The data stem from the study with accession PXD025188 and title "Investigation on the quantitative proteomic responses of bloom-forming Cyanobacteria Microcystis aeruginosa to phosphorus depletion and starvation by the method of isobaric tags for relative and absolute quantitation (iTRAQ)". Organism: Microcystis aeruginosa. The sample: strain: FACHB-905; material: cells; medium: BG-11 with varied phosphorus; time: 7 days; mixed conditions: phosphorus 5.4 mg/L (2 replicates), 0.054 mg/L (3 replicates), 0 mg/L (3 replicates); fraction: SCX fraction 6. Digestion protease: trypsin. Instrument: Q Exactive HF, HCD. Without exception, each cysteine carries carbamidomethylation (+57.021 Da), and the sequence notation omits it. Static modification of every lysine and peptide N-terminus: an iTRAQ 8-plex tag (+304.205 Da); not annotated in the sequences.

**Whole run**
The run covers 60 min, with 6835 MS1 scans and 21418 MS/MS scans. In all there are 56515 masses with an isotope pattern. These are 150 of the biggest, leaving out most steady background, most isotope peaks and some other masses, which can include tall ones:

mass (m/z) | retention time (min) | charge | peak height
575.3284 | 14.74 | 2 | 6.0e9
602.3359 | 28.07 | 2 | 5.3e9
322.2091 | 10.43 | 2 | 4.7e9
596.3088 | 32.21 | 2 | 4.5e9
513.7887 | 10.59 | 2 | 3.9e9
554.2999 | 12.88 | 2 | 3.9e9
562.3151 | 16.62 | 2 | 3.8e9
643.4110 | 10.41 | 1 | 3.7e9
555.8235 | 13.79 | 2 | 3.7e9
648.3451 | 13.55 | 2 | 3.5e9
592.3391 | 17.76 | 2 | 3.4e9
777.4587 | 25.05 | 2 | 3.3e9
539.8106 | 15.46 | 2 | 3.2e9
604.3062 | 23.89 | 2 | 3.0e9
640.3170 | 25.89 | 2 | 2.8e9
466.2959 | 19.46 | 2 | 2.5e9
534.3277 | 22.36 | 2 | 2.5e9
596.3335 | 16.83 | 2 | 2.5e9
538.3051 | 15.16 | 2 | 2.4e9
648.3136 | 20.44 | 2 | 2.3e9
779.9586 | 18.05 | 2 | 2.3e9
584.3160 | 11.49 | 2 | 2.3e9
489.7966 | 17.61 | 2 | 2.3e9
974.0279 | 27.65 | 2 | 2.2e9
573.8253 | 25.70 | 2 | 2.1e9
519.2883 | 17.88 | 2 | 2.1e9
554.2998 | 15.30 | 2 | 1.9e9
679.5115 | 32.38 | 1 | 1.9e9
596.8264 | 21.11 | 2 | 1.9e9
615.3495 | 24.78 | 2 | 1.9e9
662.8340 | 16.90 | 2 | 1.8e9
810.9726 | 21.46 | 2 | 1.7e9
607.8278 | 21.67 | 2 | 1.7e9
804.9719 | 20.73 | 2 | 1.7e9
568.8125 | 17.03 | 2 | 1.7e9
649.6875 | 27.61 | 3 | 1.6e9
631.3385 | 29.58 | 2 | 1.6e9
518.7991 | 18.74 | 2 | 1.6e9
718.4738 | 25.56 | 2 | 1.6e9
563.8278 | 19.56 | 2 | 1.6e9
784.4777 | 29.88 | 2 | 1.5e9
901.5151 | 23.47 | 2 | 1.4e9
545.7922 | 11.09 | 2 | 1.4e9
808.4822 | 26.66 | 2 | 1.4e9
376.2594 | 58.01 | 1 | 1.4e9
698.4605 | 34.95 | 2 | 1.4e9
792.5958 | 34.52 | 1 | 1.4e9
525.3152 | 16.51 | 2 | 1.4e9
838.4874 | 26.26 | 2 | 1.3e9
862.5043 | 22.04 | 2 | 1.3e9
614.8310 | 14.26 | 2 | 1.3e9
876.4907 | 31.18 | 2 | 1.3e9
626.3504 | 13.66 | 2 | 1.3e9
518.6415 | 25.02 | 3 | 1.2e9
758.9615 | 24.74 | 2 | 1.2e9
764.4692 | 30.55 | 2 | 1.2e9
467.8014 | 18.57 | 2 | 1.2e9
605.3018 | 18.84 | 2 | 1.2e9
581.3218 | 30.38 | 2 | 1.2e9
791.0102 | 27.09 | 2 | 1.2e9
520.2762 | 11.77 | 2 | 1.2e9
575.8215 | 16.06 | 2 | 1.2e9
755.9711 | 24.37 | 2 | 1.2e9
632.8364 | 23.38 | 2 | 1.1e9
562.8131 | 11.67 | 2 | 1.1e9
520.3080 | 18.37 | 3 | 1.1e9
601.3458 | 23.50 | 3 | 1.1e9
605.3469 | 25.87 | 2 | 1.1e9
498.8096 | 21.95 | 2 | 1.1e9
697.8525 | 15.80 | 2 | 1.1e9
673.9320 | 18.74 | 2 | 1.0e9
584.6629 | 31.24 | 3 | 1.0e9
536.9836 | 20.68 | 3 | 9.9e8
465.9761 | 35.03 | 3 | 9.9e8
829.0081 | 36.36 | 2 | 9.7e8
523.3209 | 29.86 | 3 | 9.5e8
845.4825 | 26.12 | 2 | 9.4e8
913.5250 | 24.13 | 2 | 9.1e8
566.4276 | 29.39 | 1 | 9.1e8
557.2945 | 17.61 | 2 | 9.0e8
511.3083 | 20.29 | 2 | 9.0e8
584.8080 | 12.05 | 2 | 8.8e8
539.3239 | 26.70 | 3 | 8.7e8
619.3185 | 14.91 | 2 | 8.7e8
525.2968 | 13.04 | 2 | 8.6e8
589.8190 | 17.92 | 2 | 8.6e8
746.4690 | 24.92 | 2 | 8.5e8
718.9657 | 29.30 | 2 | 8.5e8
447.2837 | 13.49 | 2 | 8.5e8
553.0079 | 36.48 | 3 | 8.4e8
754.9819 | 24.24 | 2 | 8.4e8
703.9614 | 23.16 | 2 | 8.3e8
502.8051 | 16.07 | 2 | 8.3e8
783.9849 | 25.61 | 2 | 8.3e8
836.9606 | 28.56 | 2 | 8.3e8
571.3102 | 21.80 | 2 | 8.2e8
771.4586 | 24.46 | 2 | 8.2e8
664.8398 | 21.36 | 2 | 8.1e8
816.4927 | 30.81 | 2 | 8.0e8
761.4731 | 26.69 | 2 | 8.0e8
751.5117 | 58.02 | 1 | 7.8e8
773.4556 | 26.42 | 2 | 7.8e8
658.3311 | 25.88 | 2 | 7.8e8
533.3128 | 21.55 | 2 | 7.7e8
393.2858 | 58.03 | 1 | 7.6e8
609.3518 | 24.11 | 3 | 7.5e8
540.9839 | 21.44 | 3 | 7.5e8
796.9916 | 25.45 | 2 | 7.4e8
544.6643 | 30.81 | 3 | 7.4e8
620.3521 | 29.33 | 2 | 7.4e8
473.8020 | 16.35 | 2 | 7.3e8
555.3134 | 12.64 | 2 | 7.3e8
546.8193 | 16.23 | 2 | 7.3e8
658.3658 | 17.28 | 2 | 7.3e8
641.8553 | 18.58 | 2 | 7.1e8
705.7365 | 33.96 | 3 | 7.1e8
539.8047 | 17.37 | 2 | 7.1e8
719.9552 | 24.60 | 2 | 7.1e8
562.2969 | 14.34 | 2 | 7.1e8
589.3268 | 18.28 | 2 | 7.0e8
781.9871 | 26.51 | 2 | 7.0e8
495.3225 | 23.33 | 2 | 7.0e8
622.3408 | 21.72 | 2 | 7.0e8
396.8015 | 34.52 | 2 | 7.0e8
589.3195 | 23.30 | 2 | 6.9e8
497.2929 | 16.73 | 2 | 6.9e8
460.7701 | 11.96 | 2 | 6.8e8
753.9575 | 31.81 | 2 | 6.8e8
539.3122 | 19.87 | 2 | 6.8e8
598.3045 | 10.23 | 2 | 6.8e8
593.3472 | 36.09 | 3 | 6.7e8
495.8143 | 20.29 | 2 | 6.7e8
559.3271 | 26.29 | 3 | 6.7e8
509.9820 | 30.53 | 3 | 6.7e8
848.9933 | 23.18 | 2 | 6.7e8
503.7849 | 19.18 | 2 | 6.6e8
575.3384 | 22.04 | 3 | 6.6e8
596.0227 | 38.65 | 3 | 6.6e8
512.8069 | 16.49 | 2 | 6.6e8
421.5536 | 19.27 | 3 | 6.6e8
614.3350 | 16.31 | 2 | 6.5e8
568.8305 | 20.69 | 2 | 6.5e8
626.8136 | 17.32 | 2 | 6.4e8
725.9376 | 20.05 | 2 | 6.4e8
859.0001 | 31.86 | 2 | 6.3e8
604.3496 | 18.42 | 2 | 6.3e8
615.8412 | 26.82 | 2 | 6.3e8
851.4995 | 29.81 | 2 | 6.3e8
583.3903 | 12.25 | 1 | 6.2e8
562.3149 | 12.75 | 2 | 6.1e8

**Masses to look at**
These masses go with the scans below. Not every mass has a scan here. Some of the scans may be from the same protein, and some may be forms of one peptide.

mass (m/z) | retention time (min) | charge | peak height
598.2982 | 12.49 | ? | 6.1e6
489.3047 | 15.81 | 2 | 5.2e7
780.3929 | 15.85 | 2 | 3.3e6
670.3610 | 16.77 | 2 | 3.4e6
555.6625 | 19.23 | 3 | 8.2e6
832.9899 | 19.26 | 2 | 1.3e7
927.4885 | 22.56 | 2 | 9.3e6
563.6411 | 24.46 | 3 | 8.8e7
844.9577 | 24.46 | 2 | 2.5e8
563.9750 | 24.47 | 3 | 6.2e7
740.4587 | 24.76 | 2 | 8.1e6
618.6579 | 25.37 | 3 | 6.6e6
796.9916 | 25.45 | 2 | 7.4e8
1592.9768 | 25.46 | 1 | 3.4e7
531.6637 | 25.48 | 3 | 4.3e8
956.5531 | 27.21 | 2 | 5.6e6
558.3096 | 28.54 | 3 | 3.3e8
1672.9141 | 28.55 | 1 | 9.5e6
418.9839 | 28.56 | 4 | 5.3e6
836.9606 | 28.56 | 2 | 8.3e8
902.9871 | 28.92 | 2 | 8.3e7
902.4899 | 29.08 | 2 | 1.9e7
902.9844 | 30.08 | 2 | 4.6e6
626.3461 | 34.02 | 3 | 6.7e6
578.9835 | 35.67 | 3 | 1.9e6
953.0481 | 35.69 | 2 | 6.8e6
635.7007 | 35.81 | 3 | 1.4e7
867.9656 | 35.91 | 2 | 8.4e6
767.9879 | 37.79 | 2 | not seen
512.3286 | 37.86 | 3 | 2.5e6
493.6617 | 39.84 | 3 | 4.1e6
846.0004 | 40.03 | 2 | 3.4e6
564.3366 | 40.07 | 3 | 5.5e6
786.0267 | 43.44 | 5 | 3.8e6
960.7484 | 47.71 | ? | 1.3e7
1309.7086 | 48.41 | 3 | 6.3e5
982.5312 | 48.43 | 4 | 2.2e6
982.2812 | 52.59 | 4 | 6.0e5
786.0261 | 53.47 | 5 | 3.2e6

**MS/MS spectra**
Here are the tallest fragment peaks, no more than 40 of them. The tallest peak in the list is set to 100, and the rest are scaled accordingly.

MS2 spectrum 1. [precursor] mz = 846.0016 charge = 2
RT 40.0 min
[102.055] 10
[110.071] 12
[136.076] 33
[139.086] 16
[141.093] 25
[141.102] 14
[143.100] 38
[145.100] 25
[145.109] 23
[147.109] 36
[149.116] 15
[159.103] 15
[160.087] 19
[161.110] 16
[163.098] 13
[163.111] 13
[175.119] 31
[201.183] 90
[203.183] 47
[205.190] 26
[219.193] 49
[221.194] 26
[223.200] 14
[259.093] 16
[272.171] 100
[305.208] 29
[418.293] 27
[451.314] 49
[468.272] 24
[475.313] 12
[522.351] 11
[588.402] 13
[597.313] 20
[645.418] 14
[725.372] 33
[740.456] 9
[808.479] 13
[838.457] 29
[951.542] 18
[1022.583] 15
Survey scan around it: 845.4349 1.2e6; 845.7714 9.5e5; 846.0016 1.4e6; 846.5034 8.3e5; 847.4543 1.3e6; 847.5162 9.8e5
Top candidate: YEQLLAFAK, very high, 99%
Source protein: Fe-S metabolism associated (sufE, B0JNU9)
Ion assignments:
- 102.055: immonium E
- 136.076: immonium Y
- 305.208: whole tag
- 451.314: y1
- 468.272: b1
- 522.351: y2
- 597.313: b2
- 725.372: b3
- 740.456: y4
- 838.457: b4
- 951.542: b5
- 1022.583: b6

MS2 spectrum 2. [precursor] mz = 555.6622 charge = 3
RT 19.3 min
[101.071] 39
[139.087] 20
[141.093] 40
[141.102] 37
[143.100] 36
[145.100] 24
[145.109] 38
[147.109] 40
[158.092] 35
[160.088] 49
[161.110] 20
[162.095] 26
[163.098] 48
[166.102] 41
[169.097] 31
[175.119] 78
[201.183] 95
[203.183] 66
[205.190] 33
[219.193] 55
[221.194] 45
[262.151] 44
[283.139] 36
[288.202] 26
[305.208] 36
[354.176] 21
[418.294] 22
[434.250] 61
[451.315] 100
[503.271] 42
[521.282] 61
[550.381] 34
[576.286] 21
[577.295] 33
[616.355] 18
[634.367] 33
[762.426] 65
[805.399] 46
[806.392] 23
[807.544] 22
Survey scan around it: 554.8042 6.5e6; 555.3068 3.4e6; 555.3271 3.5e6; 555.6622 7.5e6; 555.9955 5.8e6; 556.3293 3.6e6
Top candidate: ESLQPANAVK, very high, 99%
Source protein: Uncharacterized protein (MAE_58990, B0JJ13)
Ion assignments:
- 101.071: immonium Q
- 283.139: internal PAN
- 305.208: whole tag
- 354.176: internal PANA
- 434.250: b1
- 451.315: y1
- 503.271: b2-18
- 521.282: b2
- 550.381: y2
- 616.355: b3-18
- 634.367: b3
- 762.426: b4

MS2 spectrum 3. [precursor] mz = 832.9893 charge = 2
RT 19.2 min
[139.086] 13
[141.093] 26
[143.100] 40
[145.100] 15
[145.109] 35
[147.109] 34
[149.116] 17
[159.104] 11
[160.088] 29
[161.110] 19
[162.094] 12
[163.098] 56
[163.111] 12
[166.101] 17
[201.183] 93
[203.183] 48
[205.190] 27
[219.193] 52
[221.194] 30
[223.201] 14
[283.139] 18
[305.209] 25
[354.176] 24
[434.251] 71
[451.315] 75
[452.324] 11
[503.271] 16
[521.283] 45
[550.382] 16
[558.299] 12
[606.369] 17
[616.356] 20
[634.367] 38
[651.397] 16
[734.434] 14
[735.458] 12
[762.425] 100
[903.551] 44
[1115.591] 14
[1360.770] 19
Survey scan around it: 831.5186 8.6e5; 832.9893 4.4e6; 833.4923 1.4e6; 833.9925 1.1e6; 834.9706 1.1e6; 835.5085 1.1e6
Same neutral mass as scan 2, in a different charge state and at about the same time. Shared peaks include that scan's b1, b2, b3, b4, y1 and y2.
Top candidate: ESLQPANAVK, very high, 99%
Source protein: Uncharacterized protein (MAE_58990, B0JJ13)
Ion assignments:
- 283.139: internal PAN
- 305.209: whole tag
- 354.176: internal PANA
- 434.251: b1
- 451.315: y1
- 503.271: b2-18
- 521.283: b2
- 550.382: y2
- 606.369: a3
- 616.356: b3-18
- 634.367: b3
- 734.434: a4
- 735.458: y4
- 762.425: b4
- 903.551: y6
- 1115.591: b8

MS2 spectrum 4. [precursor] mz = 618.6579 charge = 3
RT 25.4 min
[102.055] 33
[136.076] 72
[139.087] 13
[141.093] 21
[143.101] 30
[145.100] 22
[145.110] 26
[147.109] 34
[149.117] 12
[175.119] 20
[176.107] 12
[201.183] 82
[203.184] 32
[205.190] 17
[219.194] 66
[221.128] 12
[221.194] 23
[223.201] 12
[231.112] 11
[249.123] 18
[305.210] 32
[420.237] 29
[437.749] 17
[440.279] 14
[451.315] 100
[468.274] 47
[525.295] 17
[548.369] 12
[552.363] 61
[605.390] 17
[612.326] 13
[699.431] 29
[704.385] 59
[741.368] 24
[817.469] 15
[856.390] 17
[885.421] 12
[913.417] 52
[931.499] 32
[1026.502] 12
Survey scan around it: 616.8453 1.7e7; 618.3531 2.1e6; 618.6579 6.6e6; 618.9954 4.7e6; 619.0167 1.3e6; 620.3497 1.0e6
Top candidate: YGSEN(+0.98)GLEFTK, very high, 99%
Source protein: Photosystem II reaction center Psb28 protein (psb28, B0JGJ5)
Ion assignments:
- 102.055: immonium E
- 136.076: immonium Y
- 305.210: whole tag
- 440.279: a1
- 451.315: y1
- 468.274: b1
- 525.295: b2
- 552.363: y2
- 612.326: b3
- 699.431: y3
- 741.368: b4
- 856.390: b5
- 885.421: a6
- 913.417: b6
- 1026.502: b7

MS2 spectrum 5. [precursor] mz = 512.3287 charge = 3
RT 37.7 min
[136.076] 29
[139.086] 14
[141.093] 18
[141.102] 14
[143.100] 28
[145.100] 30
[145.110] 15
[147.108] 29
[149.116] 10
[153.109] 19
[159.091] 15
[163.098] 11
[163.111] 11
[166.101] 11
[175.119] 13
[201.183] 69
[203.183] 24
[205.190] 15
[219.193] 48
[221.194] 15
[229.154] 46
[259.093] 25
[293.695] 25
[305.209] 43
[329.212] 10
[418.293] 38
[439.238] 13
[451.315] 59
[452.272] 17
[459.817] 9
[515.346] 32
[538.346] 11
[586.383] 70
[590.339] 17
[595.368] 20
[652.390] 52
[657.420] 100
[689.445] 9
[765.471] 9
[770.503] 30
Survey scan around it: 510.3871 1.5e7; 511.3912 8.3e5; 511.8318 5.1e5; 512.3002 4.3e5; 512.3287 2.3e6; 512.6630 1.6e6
Top candidate: PLAAIIGGSK, very high, 99%
Source protein: Phosphoglycerate kinase (pgk, B0JT86)
Ion assignments:
- 305.209: whole tag
- 451.315: y1
- 515.346: b2
- 538.346: y2
- 586.383: b3
- 595.368: y3
- 652.390: y4
- 657.420: b4
- 765.471: y5
- 770.503: b5

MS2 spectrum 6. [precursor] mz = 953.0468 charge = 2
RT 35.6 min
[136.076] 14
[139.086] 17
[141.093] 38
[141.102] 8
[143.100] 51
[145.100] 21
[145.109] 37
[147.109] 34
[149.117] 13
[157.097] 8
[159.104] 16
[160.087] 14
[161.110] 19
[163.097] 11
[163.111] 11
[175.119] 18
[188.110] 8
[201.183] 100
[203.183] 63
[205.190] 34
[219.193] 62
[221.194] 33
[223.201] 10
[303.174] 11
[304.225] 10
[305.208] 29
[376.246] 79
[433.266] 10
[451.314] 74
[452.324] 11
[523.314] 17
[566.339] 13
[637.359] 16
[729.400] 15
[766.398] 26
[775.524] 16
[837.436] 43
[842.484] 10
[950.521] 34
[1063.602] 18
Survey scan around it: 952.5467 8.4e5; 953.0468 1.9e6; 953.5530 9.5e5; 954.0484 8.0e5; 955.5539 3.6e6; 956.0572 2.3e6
Top candidate: AFNEAIIIYDK, very high, 99%
Source protein: Uncharacterized protein (MAE_58990, B0JJ13)
Ion assignments:
- 136.076: immonium Y
- 305.208: whole tag
- 376.246: b1
- 451.314: y1
- 523.314: b2
- 566.339: y2
- 637.359: b3
- 729.400: y3
- 766.398: b4
- 837.436: b5
- 842.484: y4
- 950.521: b6
- 1063.602: b7

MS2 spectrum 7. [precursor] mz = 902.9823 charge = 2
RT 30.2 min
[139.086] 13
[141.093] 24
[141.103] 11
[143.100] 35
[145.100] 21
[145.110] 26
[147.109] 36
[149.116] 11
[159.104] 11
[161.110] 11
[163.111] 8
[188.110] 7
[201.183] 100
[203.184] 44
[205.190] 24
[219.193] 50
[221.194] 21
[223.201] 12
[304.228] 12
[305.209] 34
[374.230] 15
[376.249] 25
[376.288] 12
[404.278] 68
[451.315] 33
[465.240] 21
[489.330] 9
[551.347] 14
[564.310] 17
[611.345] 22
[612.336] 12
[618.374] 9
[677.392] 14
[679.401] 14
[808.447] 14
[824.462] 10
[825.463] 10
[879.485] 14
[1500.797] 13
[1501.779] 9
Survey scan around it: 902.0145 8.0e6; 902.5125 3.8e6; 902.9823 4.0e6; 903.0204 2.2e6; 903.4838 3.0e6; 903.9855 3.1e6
Top candidate: VFQEALSN(+0.98)CK, moderate, 70%; or VFQEALSNCK with an M+1 precursor, very low, 20%
Deamidation and a 13C precursor both add about 1 Da.
Source protein: Phosphoglycerate kinase (pgk, B0JT86)
Ion assignments, assuming the first:
- 305.209: whole tag
- 376.288: a1
- 404.278: b1
- 451.315: y1
- 551.347: b2
- 611.345: y2
- 679.401: b3
- 808.447: b4
- 879.485: b5

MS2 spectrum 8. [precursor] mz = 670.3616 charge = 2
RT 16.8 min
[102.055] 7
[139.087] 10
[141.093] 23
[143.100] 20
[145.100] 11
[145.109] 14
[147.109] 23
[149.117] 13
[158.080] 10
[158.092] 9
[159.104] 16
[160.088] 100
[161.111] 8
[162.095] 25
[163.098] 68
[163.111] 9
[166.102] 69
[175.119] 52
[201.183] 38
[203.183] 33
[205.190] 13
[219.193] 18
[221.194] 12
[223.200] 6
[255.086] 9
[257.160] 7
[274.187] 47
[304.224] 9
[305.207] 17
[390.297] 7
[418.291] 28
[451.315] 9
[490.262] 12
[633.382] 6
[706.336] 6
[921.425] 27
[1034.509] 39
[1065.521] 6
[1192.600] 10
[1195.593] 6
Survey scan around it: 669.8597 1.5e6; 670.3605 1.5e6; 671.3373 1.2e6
Top candidate: unknown

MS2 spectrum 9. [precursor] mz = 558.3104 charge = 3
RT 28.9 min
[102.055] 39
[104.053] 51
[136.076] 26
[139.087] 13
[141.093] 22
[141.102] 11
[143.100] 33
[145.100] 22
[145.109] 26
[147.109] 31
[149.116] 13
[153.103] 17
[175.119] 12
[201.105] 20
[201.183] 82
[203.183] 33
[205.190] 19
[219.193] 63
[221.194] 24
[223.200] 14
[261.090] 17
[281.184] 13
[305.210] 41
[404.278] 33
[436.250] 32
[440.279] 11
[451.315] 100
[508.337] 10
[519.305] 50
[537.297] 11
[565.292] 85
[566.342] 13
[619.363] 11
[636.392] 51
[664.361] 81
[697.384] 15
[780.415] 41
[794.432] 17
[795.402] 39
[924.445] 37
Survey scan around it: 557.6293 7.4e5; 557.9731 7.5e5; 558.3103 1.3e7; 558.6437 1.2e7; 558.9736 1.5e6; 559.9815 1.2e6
Top candidate: VDFNVPMDK, very high, 99%
Source protein: Phosphoglycerate kinase (pgk, B0JT86)
Ion assignments:
- 104.053: immonium M
- 305.210: whole tag
- 404.278: b1
- 451.315: y1
- 519.305: b2
- 566.342: y2
- 697.384: y3
- 780.415: b4
- 794.432: y4

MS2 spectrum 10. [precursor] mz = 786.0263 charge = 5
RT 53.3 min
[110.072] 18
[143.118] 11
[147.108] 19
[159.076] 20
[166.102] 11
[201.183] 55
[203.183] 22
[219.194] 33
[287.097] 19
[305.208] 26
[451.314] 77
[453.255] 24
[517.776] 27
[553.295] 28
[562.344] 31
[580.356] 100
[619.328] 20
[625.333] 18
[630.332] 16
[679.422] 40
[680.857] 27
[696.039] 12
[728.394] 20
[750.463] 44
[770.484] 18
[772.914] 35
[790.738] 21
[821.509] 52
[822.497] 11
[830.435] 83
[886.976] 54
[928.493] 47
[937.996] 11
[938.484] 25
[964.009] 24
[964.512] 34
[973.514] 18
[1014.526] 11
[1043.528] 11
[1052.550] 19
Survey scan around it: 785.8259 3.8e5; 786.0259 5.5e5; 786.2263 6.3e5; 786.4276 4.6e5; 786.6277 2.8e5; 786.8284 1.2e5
Top candidate: FAAGTDAIAHTLADLTATGTTTIIGGGDSVAAVEK with an M+1 precursor, high, 90%
Source protein: Phosphoglycerate kinase (pgk, B0JT86)
Ion assignments:
- 110.072: immonium H
- 159.076: internal GT
- 287.097: internal GGGD
- 305.208: whole tag
- 451.314: y1
- 553.295: y8-17^2+
- 562.344: y2-18
- 580.356: y2
- 630.332: b10^2+
- 679.422: y3
- 680.857: b11^2+
- 728.394: b12-18^2+
- 750.463: y4
- 772.914: b13^2+
- 821.509: y5
- 830.435: b14^2+
- 886.976: b15^2+
- 928.493: b16-18^2+
- 938.484: b7
- 964.009: b17-18^2+
- 964.512: b17-18^2+ isotope
- 1014.526: b18-18^2+

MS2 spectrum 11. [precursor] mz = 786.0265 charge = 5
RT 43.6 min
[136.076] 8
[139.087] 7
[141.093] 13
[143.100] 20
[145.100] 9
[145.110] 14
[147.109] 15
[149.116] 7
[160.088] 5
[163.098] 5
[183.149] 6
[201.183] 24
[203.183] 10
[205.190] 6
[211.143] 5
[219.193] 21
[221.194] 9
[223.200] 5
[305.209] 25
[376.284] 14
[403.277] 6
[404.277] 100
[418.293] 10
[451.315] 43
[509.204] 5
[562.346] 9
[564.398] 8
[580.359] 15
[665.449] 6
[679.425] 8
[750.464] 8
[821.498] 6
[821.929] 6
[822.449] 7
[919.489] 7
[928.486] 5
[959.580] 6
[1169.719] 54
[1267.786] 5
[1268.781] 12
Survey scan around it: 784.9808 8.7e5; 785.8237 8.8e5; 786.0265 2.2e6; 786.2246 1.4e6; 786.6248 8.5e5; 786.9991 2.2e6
Top candidate: FAAGTDAIAHTLADLTATGTTTIIGGGDSVAAVEK with an M+1 precursor, low, 60%
Source protein: Phosphoglycerate kinase (pgk, B0JT86), if the peptide is right
Ion assignments:
- 305.209: whole tag
- 451.315: y1
- 562.346: y2-18
- 580.359: y2
- 679.425: y3
- 750.464: y4
- 821.498: y5
- 928.486: b16-18^2+

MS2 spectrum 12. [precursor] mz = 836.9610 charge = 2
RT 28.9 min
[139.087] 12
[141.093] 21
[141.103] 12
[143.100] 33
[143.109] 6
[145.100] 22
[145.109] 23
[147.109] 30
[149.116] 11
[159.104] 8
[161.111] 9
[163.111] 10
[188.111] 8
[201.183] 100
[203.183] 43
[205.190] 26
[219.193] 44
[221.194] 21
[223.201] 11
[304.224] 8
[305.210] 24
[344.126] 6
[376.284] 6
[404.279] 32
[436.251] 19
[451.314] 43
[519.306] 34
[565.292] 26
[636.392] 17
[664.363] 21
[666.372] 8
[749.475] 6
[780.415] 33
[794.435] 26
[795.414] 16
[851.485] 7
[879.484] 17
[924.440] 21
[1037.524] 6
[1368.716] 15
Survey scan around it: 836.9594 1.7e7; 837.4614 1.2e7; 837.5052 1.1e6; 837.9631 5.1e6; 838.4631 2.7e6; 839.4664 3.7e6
The same neutral mass as scan 9, at another charge and at about the same time. Shared peaks include scan 9's b1, b2, b4, y1 and y4.
Top candidate: VDFNVPMDK, very high, 99%
Source protein: Phosphoglycerate kinase (pgk, B0JT86)
Ion assignments:
- 305.210: whole tag
- 344.126: internal PMD
- 376.284: a1
- 404.279: b1
- 451.314: y1
- 519.306: b2
- 666.372: b3
- 780.415: b4
- 794.435: y4
- 851.485: a5
- 879.484: b5

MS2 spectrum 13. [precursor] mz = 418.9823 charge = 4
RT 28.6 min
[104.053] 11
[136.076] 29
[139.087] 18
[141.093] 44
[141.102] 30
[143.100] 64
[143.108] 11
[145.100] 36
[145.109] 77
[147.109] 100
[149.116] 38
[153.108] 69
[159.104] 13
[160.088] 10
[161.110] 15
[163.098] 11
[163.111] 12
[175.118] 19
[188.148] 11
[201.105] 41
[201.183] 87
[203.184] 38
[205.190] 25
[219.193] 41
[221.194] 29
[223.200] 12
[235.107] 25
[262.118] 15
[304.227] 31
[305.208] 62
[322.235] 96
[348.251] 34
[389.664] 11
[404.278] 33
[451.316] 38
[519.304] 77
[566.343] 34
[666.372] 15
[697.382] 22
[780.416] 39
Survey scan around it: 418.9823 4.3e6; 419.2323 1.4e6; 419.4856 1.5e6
The same neutral mass as scan 12, at another charge and at about the same time. Shared peaks include that scan's b1, b2, b3, b4 and y1.
Top candidate: VDFNVPMDK, very high, 99%
Source protein: Phosphoglycerate kinase (pgk, B0JT86)
Ion assignments:
- 104.053: immonium M
- 404.278: b1
- 451.316: y1
- 519.304: b2
- 566.343: y2
- 666.372: b3
- 697.382: y3
- 780.416: b4

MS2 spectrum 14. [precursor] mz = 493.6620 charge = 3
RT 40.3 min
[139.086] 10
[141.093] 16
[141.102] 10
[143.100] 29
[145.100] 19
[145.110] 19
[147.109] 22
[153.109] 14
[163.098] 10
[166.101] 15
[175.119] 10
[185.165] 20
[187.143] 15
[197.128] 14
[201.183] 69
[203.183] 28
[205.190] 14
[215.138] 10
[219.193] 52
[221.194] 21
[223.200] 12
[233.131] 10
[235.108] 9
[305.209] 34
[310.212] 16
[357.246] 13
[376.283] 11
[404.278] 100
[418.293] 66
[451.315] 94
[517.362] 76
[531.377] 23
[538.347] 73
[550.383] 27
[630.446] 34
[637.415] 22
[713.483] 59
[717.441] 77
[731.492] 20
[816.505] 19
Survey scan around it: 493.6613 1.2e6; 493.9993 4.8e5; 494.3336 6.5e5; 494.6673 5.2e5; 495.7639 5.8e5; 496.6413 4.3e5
Top candidate: ILADVLVK, very high, 99%
Source protein: Photosystem I biogenesis protein (btpA, B0JJS4)
Ion assignments:
- 305.209: whole tag
- 418.293: b1
- 451.315: y1
- 531.377: b2
- 550.383: y2
- 717.441: b4
- 816.505: b5

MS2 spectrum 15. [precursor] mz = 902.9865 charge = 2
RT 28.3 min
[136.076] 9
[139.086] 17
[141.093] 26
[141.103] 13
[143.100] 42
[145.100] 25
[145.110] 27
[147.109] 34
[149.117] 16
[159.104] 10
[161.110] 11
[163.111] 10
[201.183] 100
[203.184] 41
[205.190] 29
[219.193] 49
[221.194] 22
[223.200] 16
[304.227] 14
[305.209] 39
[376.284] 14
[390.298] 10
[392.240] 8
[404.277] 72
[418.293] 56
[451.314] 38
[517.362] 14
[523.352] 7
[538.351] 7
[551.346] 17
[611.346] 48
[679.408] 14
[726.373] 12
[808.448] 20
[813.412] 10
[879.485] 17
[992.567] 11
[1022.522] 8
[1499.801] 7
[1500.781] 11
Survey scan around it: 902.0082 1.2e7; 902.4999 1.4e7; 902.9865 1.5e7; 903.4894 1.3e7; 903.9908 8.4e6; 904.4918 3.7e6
Top candidate: VFQEALSN(+0.98)CK, very high, 99%
Source protein: Phosphoglycerate kinase (pgk, B0JT86)
Ion assignments:
- 305.209: whole tag
- 376.284: a1
- 404.277: b1
- 451.314: y1
- 523.352: a2
- 551.346: b2
- 611.346: y2
- 679.408: b3
- 726.373: y3
- 808.448: b4
- 813.412: y4
- 879.485: b5
- 992.567: b6

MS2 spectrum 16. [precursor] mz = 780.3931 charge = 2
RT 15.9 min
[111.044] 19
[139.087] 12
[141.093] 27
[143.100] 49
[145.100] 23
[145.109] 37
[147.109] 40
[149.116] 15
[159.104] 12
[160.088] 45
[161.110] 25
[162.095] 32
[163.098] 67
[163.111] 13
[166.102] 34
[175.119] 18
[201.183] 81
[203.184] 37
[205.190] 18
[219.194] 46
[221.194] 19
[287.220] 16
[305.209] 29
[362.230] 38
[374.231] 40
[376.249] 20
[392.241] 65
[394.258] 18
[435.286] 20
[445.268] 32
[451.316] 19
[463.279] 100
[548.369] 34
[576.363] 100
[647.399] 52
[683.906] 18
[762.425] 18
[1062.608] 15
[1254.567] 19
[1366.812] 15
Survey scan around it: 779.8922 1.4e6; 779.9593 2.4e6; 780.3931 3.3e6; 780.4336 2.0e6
Top candidate: GISAGNSQN(+0.98)SYR with an M+1 precursor, very low, 10%; or GISAGNSQ(+0.98)NSYR with an M+1 precursor, very low, 10%; or GISAGNSQNSYR with an M+2 precursor, very low, 10%; or GISAGN(+0.98)SQNSYR with an M+1 precursor, very low, 10%
Deamidation and a 13C precursor both add about 1 Da.
Source protein: Fe-S cluster assembly protein (sufB, B0JGC6), if the peptide is right
Ion assignments, assuming the first:
- 175.119: y1
- 362.230: b1

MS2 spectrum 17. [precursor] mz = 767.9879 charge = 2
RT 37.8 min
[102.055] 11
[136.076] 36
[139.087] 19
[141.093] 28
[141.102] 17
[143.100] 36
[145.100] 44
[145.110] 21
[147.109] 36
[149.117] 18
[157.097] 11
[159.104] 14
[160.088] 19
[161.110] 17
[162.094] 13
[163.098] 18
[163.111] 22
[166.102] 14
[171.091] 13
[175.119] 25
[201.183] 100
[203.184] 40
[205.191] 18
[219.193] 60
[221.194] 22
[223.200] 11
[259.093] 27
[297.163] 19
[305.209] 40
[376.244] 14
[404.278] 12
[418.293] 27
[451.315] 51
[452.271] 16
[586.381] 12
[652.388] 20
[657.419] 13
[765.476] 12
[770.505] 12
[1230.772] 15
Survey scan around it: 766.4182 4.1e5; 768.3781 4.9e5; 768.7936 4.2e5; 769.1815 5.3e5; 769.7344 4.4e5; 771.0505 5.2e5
The same neutral mass as scan 5, at another charge and at about the same time. The peaks in common include that scan's b3, b4, b5, y1, y4 and y5.
Top candidate: PLAAIIGGSK, high, 85%
Source protein: Phosphoglycerate kinase (pgk, B0JT86)
Ion assignments:
- 305.209: whole tag
- 451.315: y1
- 586.381: b3
- 652.388: y4
- 657.419: b4
- 765.476: y5
- 770.505: b5

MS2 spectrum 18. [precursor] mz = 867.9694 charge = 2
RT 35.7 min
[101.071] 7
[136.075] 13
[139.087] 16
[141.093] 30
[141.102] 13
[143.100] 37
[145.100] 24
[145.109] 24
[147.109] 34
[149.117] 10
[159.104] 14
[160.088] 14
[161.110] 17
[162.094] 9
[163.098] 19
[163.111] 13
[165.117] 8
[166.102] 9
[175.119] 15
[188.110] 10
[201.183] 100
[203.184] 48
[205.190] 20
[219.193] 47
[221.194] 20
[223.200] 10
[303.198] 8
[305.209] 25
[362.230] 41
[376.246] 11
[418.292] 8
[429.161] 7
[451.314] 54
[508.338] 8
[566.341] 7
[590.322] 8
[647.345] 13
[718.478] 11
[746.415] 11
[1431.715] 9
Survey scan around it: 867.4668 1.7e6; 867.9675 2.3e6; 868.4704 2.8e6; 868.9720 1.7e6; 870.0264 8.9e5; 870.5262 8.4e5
Top candidate: GPMGVFEFDK, very high, 99%
Source protein: Phosphoglycerate kinase (pgk, B0JT86)
Ion assignments:
- 305.209: whole tag
- 362.230: b1
- 451.314: y1
- 566.341: y2
- 590.322: b3
- 647.345: b4
- 746.415: b5

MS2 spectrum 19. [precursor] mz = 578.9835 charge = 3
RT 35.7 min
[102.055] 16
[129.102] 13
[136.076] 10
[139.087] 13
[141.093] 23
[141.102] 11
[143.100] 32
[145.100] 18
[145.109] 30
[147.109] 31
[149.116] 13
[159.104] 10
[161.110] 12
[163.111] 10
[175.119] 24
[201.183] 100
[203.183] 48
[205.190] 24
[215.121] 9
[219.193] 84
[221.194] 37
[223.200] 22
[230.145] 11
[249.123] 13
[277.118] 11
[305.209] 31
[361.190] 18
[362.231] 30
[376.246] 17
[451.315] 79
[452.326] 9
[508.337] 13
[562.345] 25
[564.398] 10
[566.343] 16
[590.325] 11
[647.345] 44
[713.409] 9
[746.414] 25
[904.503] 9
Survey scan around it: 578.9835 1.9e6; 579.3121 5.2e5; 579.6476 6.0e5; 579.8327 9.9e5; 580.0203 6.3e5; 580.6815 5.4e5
Same neutral mass as scan 18, at another charge and at about the same time. Recurring here: that scan's b1, b3, b4, b5, y1 and y2.
Top candidate: GPMGVFEFDK, very high, 99%
Source protein: Phosphoglycerate kinase (pgk, B0JT86)
Ion assignments:
- 102.055: immonium E
- 305.209: whole tag
- 362.231: b1
- 451.315: y1
- 566.343: y2
- 590.325: b3
- 647.345: b4
- 713.409: y3
- 746.414: b5

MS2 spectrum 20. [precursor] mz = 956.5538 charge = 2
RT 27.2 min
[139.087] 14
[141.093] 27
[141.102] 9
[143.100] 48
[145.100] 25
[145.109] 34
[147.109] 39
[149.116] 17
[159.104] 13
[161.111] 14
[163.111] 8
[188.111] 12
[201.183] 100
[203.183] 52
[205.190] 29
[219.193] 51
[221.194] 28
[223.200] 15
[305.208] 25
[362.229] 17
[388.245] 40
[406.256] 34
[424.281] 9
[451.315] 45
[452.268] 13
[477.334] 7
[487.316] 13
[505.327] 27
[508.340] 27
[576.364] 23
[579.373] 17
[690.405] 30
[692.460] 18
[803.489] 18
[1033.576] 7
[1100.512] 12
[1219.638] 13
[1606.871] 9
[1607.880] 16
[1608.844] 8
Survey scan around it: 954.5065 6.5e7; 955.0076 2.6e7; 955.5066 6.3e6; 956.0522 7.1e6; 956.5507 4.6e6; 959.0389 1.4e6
Top candidate: TVANLTEADLAGK with an M+1 precursor, very high, 99%
Source protein: Phosphoglycerate kinase (pgk, B0JT86)
Ion assignments:
- 305.208: whole tag
- 406.256: b1
- 451.315: y1
- 477.334: a2
- 487.316: b2-18
- 505.327: b2
- 508.340: y2
- 576.364: b3
- 579.373: y3
- 690.405: b4
- 692.460: y4
- 803.489: b5
- 1033.576: b7
- 1219.638: b9

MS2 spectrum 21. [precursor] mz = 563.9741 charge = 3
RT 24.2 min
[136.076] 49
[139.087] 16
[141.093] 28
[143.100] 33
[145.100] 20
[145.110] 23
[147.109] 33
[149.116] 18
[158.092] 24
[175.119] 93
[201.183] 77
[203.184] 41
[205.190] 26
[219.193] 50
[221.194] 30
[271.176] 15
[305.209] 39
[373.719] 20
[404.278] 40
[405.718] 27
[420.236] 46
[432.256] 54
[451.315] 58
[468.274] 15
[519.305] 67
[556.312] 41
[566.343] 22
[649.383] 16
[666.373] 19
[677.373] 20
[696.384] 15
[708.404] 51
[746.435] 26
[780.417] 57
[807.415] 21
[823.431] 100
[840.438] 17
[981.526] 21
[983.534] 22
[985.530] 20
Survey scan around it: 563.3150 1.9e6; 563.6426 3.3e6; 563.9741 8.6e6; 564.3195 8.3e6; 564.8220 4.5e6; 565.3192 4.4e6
Top candidate: VDFNVPM(+15.99)DK with an M+1 precursor, very high, 99%
Source protein: Phosphoglycerate kinase (pgk, B0JT86)
Ion assignments:
- 305.209: whole tag
- 373.719: y4-64^2+
- 404.278: b1
- 405.718: y4^2+
- 451.315: y1
- 519.305: b2
- 566.343: y2
- 649.383: y3-64
- 666.373: b3
- 746.435: y4-64
- 780.417: b4

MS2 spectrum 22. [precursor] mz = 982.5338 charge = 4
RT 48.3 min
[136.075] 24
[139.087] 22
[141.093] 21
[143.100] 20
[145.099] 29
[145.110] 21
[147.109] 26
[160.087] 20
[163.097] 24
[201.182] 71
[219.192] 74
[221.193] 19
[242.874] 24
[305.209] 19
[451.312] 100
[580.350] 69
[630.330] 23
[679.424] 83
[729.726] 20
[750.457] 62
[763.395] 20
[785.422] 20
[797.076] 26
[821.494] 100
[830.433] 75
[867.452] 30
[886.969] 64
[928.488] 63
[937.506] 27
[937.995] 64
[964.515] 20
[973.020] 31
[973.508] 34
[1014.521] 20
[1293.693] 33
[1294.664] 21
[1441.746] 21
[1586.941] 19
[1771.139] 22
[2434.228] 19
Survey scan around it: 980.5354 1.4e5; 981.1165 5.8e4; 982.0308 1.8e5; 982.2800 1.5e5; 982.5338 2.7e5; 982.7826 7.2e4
Top candidate: FAAGTDAIAHTLADLTATGTTTIIGGGDSVAAVEK with an M+2 precursor, high, 90%
Source protein: Phosphoglycerate kinase (pgk, B0JT86)
Ion assignments:
- 305.209: whole tag
- 451.312: y1
- 580.350: y2
- 630.330: b10^2+
- 679.424: y3
- 750.457: y4
- 821.494: y5
- 830.433: b14^2+
- 867.452: b6
- 886.969: b15^2+
- 928.488: b16-18^2+
- 937.506: b16^2+
- 973.020: b17^2+
- 1014.521: b18-18^2+
- 1293.693: y11

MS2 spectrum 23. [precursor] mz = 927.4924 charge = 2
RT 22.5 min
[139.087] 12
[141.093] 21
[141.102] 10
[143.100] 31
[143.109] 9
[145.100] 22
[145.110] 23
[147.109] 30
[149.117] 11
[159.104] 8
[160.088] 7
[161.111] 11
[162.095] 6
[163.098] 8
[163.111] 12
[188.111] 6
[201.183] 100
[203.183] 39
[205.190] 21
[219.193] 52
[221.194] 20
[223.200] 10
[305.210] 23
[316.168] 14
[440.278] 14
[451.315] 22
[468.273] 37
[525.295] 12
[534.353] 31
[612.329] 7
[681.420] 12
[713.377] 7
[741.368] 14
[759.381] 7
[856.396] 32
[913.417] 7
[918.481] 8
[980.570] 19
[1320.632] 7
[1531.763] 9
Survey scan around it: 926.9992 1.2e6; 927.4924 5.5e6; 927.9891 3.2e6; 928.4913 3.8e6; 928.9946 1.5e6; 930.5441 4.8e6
Same neutral mass as scan 4, in a different charge state, but 3 min earlier. Shared peaks include that scan's b1, b2, b3, b4, b5, b6 and y1.
Top candidate: YGSEN(+0.98)GLEFTK, very high, 99%
Source protein: Photosystem II reaction center Psb28 protein (psb28, B0JGJ5)
Ion assignments:
- 305.210: whole tag
- 440.278: a1
- 451.315: y1
- 468.273: b1
- 525.295: b2
- 534.353: y2-18
- 612.329: b3
- 681.420: y3-18
- 713.377: a4
- 741.368: b4
- 856.396: b5
- 913.417: b6
- 918.481: precursor-18^2+
- 980.570: y6-18

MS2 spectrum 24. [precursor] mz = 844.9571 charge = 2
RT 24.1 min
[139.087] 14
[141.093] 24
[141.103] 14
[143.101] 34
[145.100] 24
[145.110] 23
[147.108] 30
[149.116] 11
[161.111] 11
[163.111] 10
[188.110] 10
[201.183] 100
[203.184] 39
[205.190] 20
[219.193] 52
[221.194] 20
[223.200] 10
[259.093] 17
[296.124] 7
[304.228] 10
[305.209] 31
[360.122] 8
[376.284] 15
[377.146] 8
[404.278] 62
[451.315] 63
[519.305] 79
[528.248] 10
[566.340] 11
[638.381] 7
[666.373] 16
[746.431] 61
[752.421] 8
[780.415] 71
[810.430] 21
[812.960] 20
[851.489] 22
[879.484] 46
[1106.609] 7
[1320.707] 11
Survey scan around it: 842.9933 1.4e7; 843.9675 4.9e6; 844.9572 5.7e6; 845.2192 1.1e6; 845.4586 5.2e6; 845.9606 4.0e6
Relative to scan 9, the neutral mass is about 15.99 Da heavier. Shared peaks include that scan's b1, b2, b4, y1 and y2. Shifted by that mass: that scan's y4 to 810.430.
Top candidate: VDFNVPM(+15.99)DK, very high, 99%
Source protein: Phosphoglycerate kinase (pgk, B0JT86)
Ion assignments:
- 305.209: whole tag
- 360.122: internal PM(+15.99)D
- 376.284: a1
- 377.146: internal DFN
- 404.278: b1
- 451.315: y1
- 519.305: b2
- 566.340: y2
- 638.381: a3
- 666.373: b3
- 746.431: y4-64
- 752.421: a4
- 780.415: b4
- 810.430: y4
- 812.960: precursor-64^2+
- 851.489: a5
- 879.484: b5
- 1106.609: y7-64

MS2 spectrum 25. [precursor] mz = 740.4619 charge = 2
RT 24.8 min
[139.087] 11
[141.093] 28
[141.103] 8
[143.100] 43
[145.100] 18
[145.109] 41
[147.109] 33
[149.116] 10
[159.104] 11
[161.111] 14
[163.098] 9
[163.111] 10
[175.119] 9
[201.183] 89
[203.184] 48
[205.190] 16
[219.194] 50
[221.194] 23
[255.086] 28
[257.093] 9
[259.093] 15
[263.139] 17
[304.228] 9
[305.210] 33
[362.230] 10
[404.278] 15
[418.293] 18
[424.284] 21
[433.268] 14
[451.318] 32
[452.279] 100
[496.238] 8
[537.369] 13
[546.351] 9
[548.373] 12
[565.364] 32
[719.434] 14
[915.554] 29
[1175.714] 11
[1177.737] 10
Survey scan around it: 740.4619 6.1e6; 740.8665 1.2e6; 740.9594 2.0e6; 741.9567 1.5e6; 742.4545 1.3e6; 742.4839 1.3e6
Top candidate: FIPVGGGPK, very high, 99%
Source protein: Zn-dependent hydrolase (MAE_23320, B0JH02)
Ion assignments:
- 305.210: whole tag
- 424.284: a1
- 451.318: y1
- 452.279: b1
- 537.369: a2
- 548.373: y2
- 565.364: b2
- 719.434: y5
- 915.554: y7

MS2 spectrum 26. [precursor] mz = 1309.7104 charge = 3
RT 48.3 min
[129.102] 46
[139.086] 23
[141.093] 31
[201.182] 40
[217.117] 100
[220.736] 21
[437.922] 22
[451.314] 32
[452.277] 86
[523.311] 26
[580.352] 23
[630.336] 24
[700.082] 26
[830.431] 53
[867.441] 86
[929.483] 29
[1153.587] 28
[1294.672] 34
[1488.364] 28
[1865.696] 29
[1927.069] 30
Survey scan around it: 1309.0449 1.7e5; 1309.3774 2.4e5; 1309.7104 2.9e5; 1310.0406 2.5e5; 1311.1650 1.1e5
Top candidate: FAAGTDAIAHTLADLTATGTTTIIGGGDSVAAVEK with an M+2 precursor, low, 60%
Source protein: Phosphoglycerate kinase (pgk, B0JT86), if the peptide is right
Ion assignments:
- 451.314: y1
- 452.277: b1
- 523.311: b2
- 580.352: y2
- 630.336: b10^2+
- 830.431: b14^2+
- 867.441: b6

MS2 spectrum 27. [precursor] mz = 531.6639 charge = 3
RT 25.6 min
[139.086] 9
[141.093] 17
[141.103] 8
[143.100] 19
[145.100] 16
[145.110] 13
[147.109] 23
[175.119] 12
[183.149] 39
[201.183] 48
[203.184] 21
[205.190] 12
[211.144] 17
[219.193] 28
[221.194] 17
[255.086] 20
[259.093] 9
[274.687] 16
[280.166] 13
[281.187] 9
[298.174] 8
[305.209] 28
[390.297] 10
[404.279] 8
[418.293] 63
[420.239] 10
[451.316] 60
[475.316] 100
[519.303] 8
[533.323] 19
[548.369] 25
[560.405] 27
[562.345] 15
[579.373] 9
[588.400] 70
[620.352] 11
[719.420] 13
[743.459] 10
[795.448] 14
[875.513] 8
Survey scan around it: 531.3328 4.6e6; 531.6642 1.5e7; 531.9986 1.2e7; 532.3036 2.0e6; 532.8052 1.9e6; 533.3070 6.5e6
Top candidate: LGIPLSEQK, very high, 99%
Source protein: Fe-S cluster assembly protein (sufB, B0JGC6)
Ion assignments:
- 183.149: internal IP-28
- 211.144: internal IP
- 280.166: internal PLS-18
- 298.174: internal PLS
- 305.209: whole tag
- 390.297: a1
- 418.293: b1
- 451.316: y1
- 475.316: b2
- 560.405: a3
- 562.345: y2-17
- 579.373: y2
- 588.400: b3
- 795.448: y4

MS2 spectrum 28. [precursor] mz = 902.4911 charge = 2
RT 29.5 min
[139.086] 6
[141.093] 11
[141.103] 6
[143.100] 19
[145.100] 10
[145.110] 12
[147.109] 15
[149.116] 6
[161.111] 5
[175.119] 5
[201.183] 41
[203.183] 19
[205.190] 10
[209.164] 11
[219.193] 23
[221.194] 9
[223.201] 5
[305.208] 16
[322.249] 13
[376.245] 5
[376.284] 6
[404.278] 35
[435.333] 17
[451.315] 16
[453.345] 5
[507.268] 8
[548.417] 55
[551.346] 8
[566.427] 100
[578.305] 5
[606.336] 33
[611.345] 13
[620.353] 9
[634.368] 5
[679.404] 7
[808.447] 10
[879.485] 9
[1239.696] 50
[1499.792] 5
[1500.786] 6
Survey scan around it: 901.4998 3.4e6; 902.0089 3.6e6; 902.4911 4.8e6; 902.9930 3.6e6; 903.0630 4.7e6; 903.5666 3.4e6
Relative to scan 15, the neutral mass is about 0.99 Da lighter. Recurring here: scan 15's b1, b2, b3, b4, b5, y1 and y2.
Top candidate: VFQEALSNCK, very high, 99%
Source protein: Phosphoglycerate kinase (pgk, B0JT86)
Ion assignments:
- 305.208: whole tag
- 376.284: a1
- 404.278: b1
- 451.315: y1
- 551.346: b2
- 611.345: y2
- 679.404: b3
- 808.447: b4
- 879.485: b5

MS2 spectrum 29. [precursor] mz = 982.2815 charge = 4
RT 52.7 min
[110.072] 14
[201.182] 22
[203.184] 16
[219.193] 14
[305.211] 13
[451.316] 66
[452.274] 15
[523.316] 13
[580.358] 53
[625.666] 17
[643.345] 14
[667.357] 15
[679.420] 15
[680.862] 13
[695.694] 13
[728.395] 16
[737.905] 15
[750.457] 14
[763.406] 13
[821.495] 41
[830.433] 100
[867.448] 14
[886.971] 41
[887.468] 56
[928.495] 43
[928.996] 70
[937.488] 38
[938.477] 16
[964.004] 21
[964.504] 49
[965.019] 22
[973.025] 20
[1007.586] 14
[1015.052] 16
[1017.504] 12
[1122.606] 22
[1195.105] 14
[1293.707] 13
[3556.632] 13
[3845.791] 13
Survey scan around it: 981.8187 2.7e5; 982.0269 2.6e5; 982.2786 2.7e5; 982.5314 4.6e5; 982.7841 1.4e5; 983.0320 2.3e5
Top candidate: FAAGTDAIAHTLADLTATGTTTIIGGGDSVAAVEK with an M+1 precursor, very high, 99%
Source protein: Phosphoglycerate kinase (pgk, B0JT86)
Ion assignments:
- 110.072: immonium H
- 305.211: whole tag
- 451.316: y1
- 452.274: b1
- 523.316: b2
- 580.358: y2
- 679.420: y3
- 680.862: b11^2+
- 728.395: b12-18^2+
- 750.457: y4
- 821.495: y5
- 830.433: b14^2+
- 867.448: b6
- 886.971: b15^2+
- 887.468: b15^2+ isotope
- 928.495: b16-18^2+
- 928.996: b16-18^2+ isotope
- 937.488: b16^2+
- 938.477: b7
- 964.004: b17-18^2+
- 964.504: b17-18^2+ isotope
- 973.025: b17^2+
- 1007.586: y7
- 1122.606: b9
- 1293.707: y11

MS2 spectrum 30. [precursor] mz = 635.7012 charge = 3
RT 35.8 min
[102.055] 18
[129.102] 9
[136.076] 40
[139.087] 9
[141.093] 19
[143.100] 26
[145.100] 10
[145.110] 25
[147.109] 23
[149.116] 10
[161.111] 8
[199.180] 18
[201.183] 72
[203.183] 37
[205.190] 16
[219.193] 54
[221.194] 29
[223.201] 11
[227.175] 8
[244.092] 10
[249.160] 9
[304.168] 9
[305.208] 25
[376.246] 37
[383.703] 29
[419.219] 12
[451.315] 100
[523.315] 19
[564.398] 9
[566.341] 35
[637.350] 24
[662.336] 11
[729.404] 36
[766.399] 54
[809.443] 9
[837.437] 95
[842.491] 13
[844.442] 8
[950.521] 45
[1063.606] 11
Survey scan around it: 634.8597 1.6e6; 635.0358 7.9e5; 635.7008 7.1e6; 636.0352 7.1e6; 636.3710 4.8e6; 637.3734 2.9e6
Same neutral mass as scan 6, in a different charge state and at about the same time. Recurring here: scan 6's b4, b5, b6, b7, y1, y2, y3 and y4.
Top candidate: AFNEAIIIYDK, very high, 99%
Source protein: Uncharacterized protein (MAE_58990, B0JJ13)
Ion assignments:
- 102.055: immonium E
- 136.076: immonium Y
- 199.180: internal II-28
- 227.175: internal II
- 244.092: internal NE
- 305.208: whole tag
- 376.246: b1
- 451.315: y1
- 523.315: b2
- 566.341: y2
- 729.404: y3
- 766.399: b4
- 809.443: a5
- 837.437: b5
- 842.491: y4
- 950.521: b6
- 1063.606: b7

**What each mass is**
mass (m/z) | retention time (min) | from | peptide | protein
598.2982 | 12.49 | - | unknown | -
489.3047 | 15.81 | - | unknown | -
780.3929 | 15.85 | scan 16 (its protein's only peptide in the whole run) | GISAGNSQN(+0.98)SYR with an M+1 precursor (only a guess) | sufB, if the peptide is right (rests on one peptide)
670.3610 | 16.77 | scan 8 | unknown | -
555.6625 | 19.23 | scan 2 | ESLQPANAVK | Uncharacterized protein (B0JJ13)
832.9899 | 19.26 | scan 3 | ESLQPANAVK | Uncharacterized protein (B0JJ13)
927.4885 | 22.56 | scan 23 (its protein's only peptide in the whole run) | YGSEN(+0.98)GLEFTK | psb28 (rests on one peptide)
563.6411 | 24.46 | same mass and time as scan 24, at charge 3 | VDFNVPM(+15.99)DK | pgk
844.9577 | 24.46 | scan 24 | VDFNVPM(+15.99)DK | pgk
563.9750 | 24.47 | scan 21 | VDFNVPM(+15.99)DK with an M+1 precursor | pgk
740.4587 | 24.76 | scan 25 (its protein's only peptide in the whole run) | FIPVGGGPK | Zn-dependent hydrolase (B0JH02) (rests on one peptide)
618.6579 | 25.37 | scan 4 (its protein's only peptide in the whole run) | YGSEN(+0.98)GLEFTK | psb28 (rests on one peptide)
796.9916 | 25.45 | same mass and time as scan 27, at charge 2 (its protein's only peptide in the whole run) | LGIPLSEQK | sufB (rests on one peptide)
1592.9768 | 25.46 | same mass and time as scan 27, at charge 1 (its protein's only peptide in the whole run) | LGIPLSEQK | sufB (rests on one peptide)
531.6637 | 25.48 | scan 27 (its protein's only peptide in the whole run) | LGIPLSEQK | sufB (rests on one peptide)
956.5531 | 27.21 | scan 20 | TVANLTEADLAGK with an M+1 precursor | pgk
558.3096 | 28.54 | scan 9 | VDFNVPMDK | pgk
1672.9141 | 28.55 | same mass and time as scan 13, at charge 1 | VDFNVPMDK | pgk
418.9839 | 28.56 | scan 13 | VDFNVPMDK | pgk
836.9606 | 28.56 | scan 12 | VDFNVPMDK | pgk
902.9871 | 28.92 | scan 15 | VFQEALSN(+0.98)CK | pgk
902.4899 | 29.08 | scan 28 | VFQEALSNCK | pgk
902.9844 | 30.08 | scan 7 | VFQEALSN(+0.98)CK (uncertain) | pgk
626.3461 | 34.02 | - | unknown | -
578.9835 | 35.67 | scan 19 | GPMGVFEFDK | pgk
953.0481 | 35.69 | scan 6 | AFNEAIIIYDK | Uncharacterized protein (B0JJ13)
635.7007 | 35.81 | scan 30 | AFNEAIIIYDK | Uncharacterized protein (B0JJ13)
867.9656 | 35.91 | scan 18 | GPMGVFEFDK | pgk
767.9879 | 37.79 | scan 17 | PLAAIIGGSK | pgk
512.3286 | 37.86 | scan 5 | PLAAIIGGSK | pgk
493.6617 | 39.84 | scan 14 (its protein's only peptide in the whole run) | ILADVLVK | btpA (rests on one peptide)
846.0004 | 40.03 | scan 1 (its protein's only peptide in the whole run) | YEQLLAFAK | sufE (rests on one peptide)
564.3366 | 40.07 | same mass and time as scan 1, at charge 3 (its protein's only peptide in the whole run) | YEQLLAFAK | sufE (rests on one peptide)
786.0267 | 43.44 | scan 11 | FAAGTDAIAHTLADLTATGTTTIIGGGDSVAAVEK with an M+1 precursor (uncertain) | pgk, if the peptide is right
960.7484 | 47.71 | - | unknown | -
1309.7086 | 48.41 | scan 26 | FAAGTDAIAHTLADLTATGTTTIIGGGDSVAAVEK with an M+2 precursor (uncertain) | pgk, if the peptide is right
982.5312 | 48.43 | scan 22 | FAAGTDAIAHTLADLTATGTTTIIGGGDSVAAVEK with an M+2 precursor | pgk
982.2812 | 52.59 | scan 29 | FAAGTDAIAHTLADLTATGTTTIIGGGDSVAAVEK with an M+1 precursor | pgk
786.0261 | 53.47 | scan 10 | FAAGTDAIAHTLADLTATGTTTIIGGGDSVAAVEK with an M+1 precursor | pgk

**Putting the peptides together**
- Scans 2, 3, 6 and 30: 2 peptides of Uncharacterized protein (MAE_58990, B0JJ13). These scans cover residues 154-164 and 231-240 of its 395 residues.
- Scans 5, 7, 9, 10, 12, 13, 15, 17, 18, 19, 20, 21, 22, 24, 28 and 29: 6 peptides of Phosphoglycerate kinase (pgk, B0JT86). These scans cover residues 5-17, 23-31, 194-203, 308-317 and 323-367 of its 402 residues. Scans 11 and 26 may belong here too.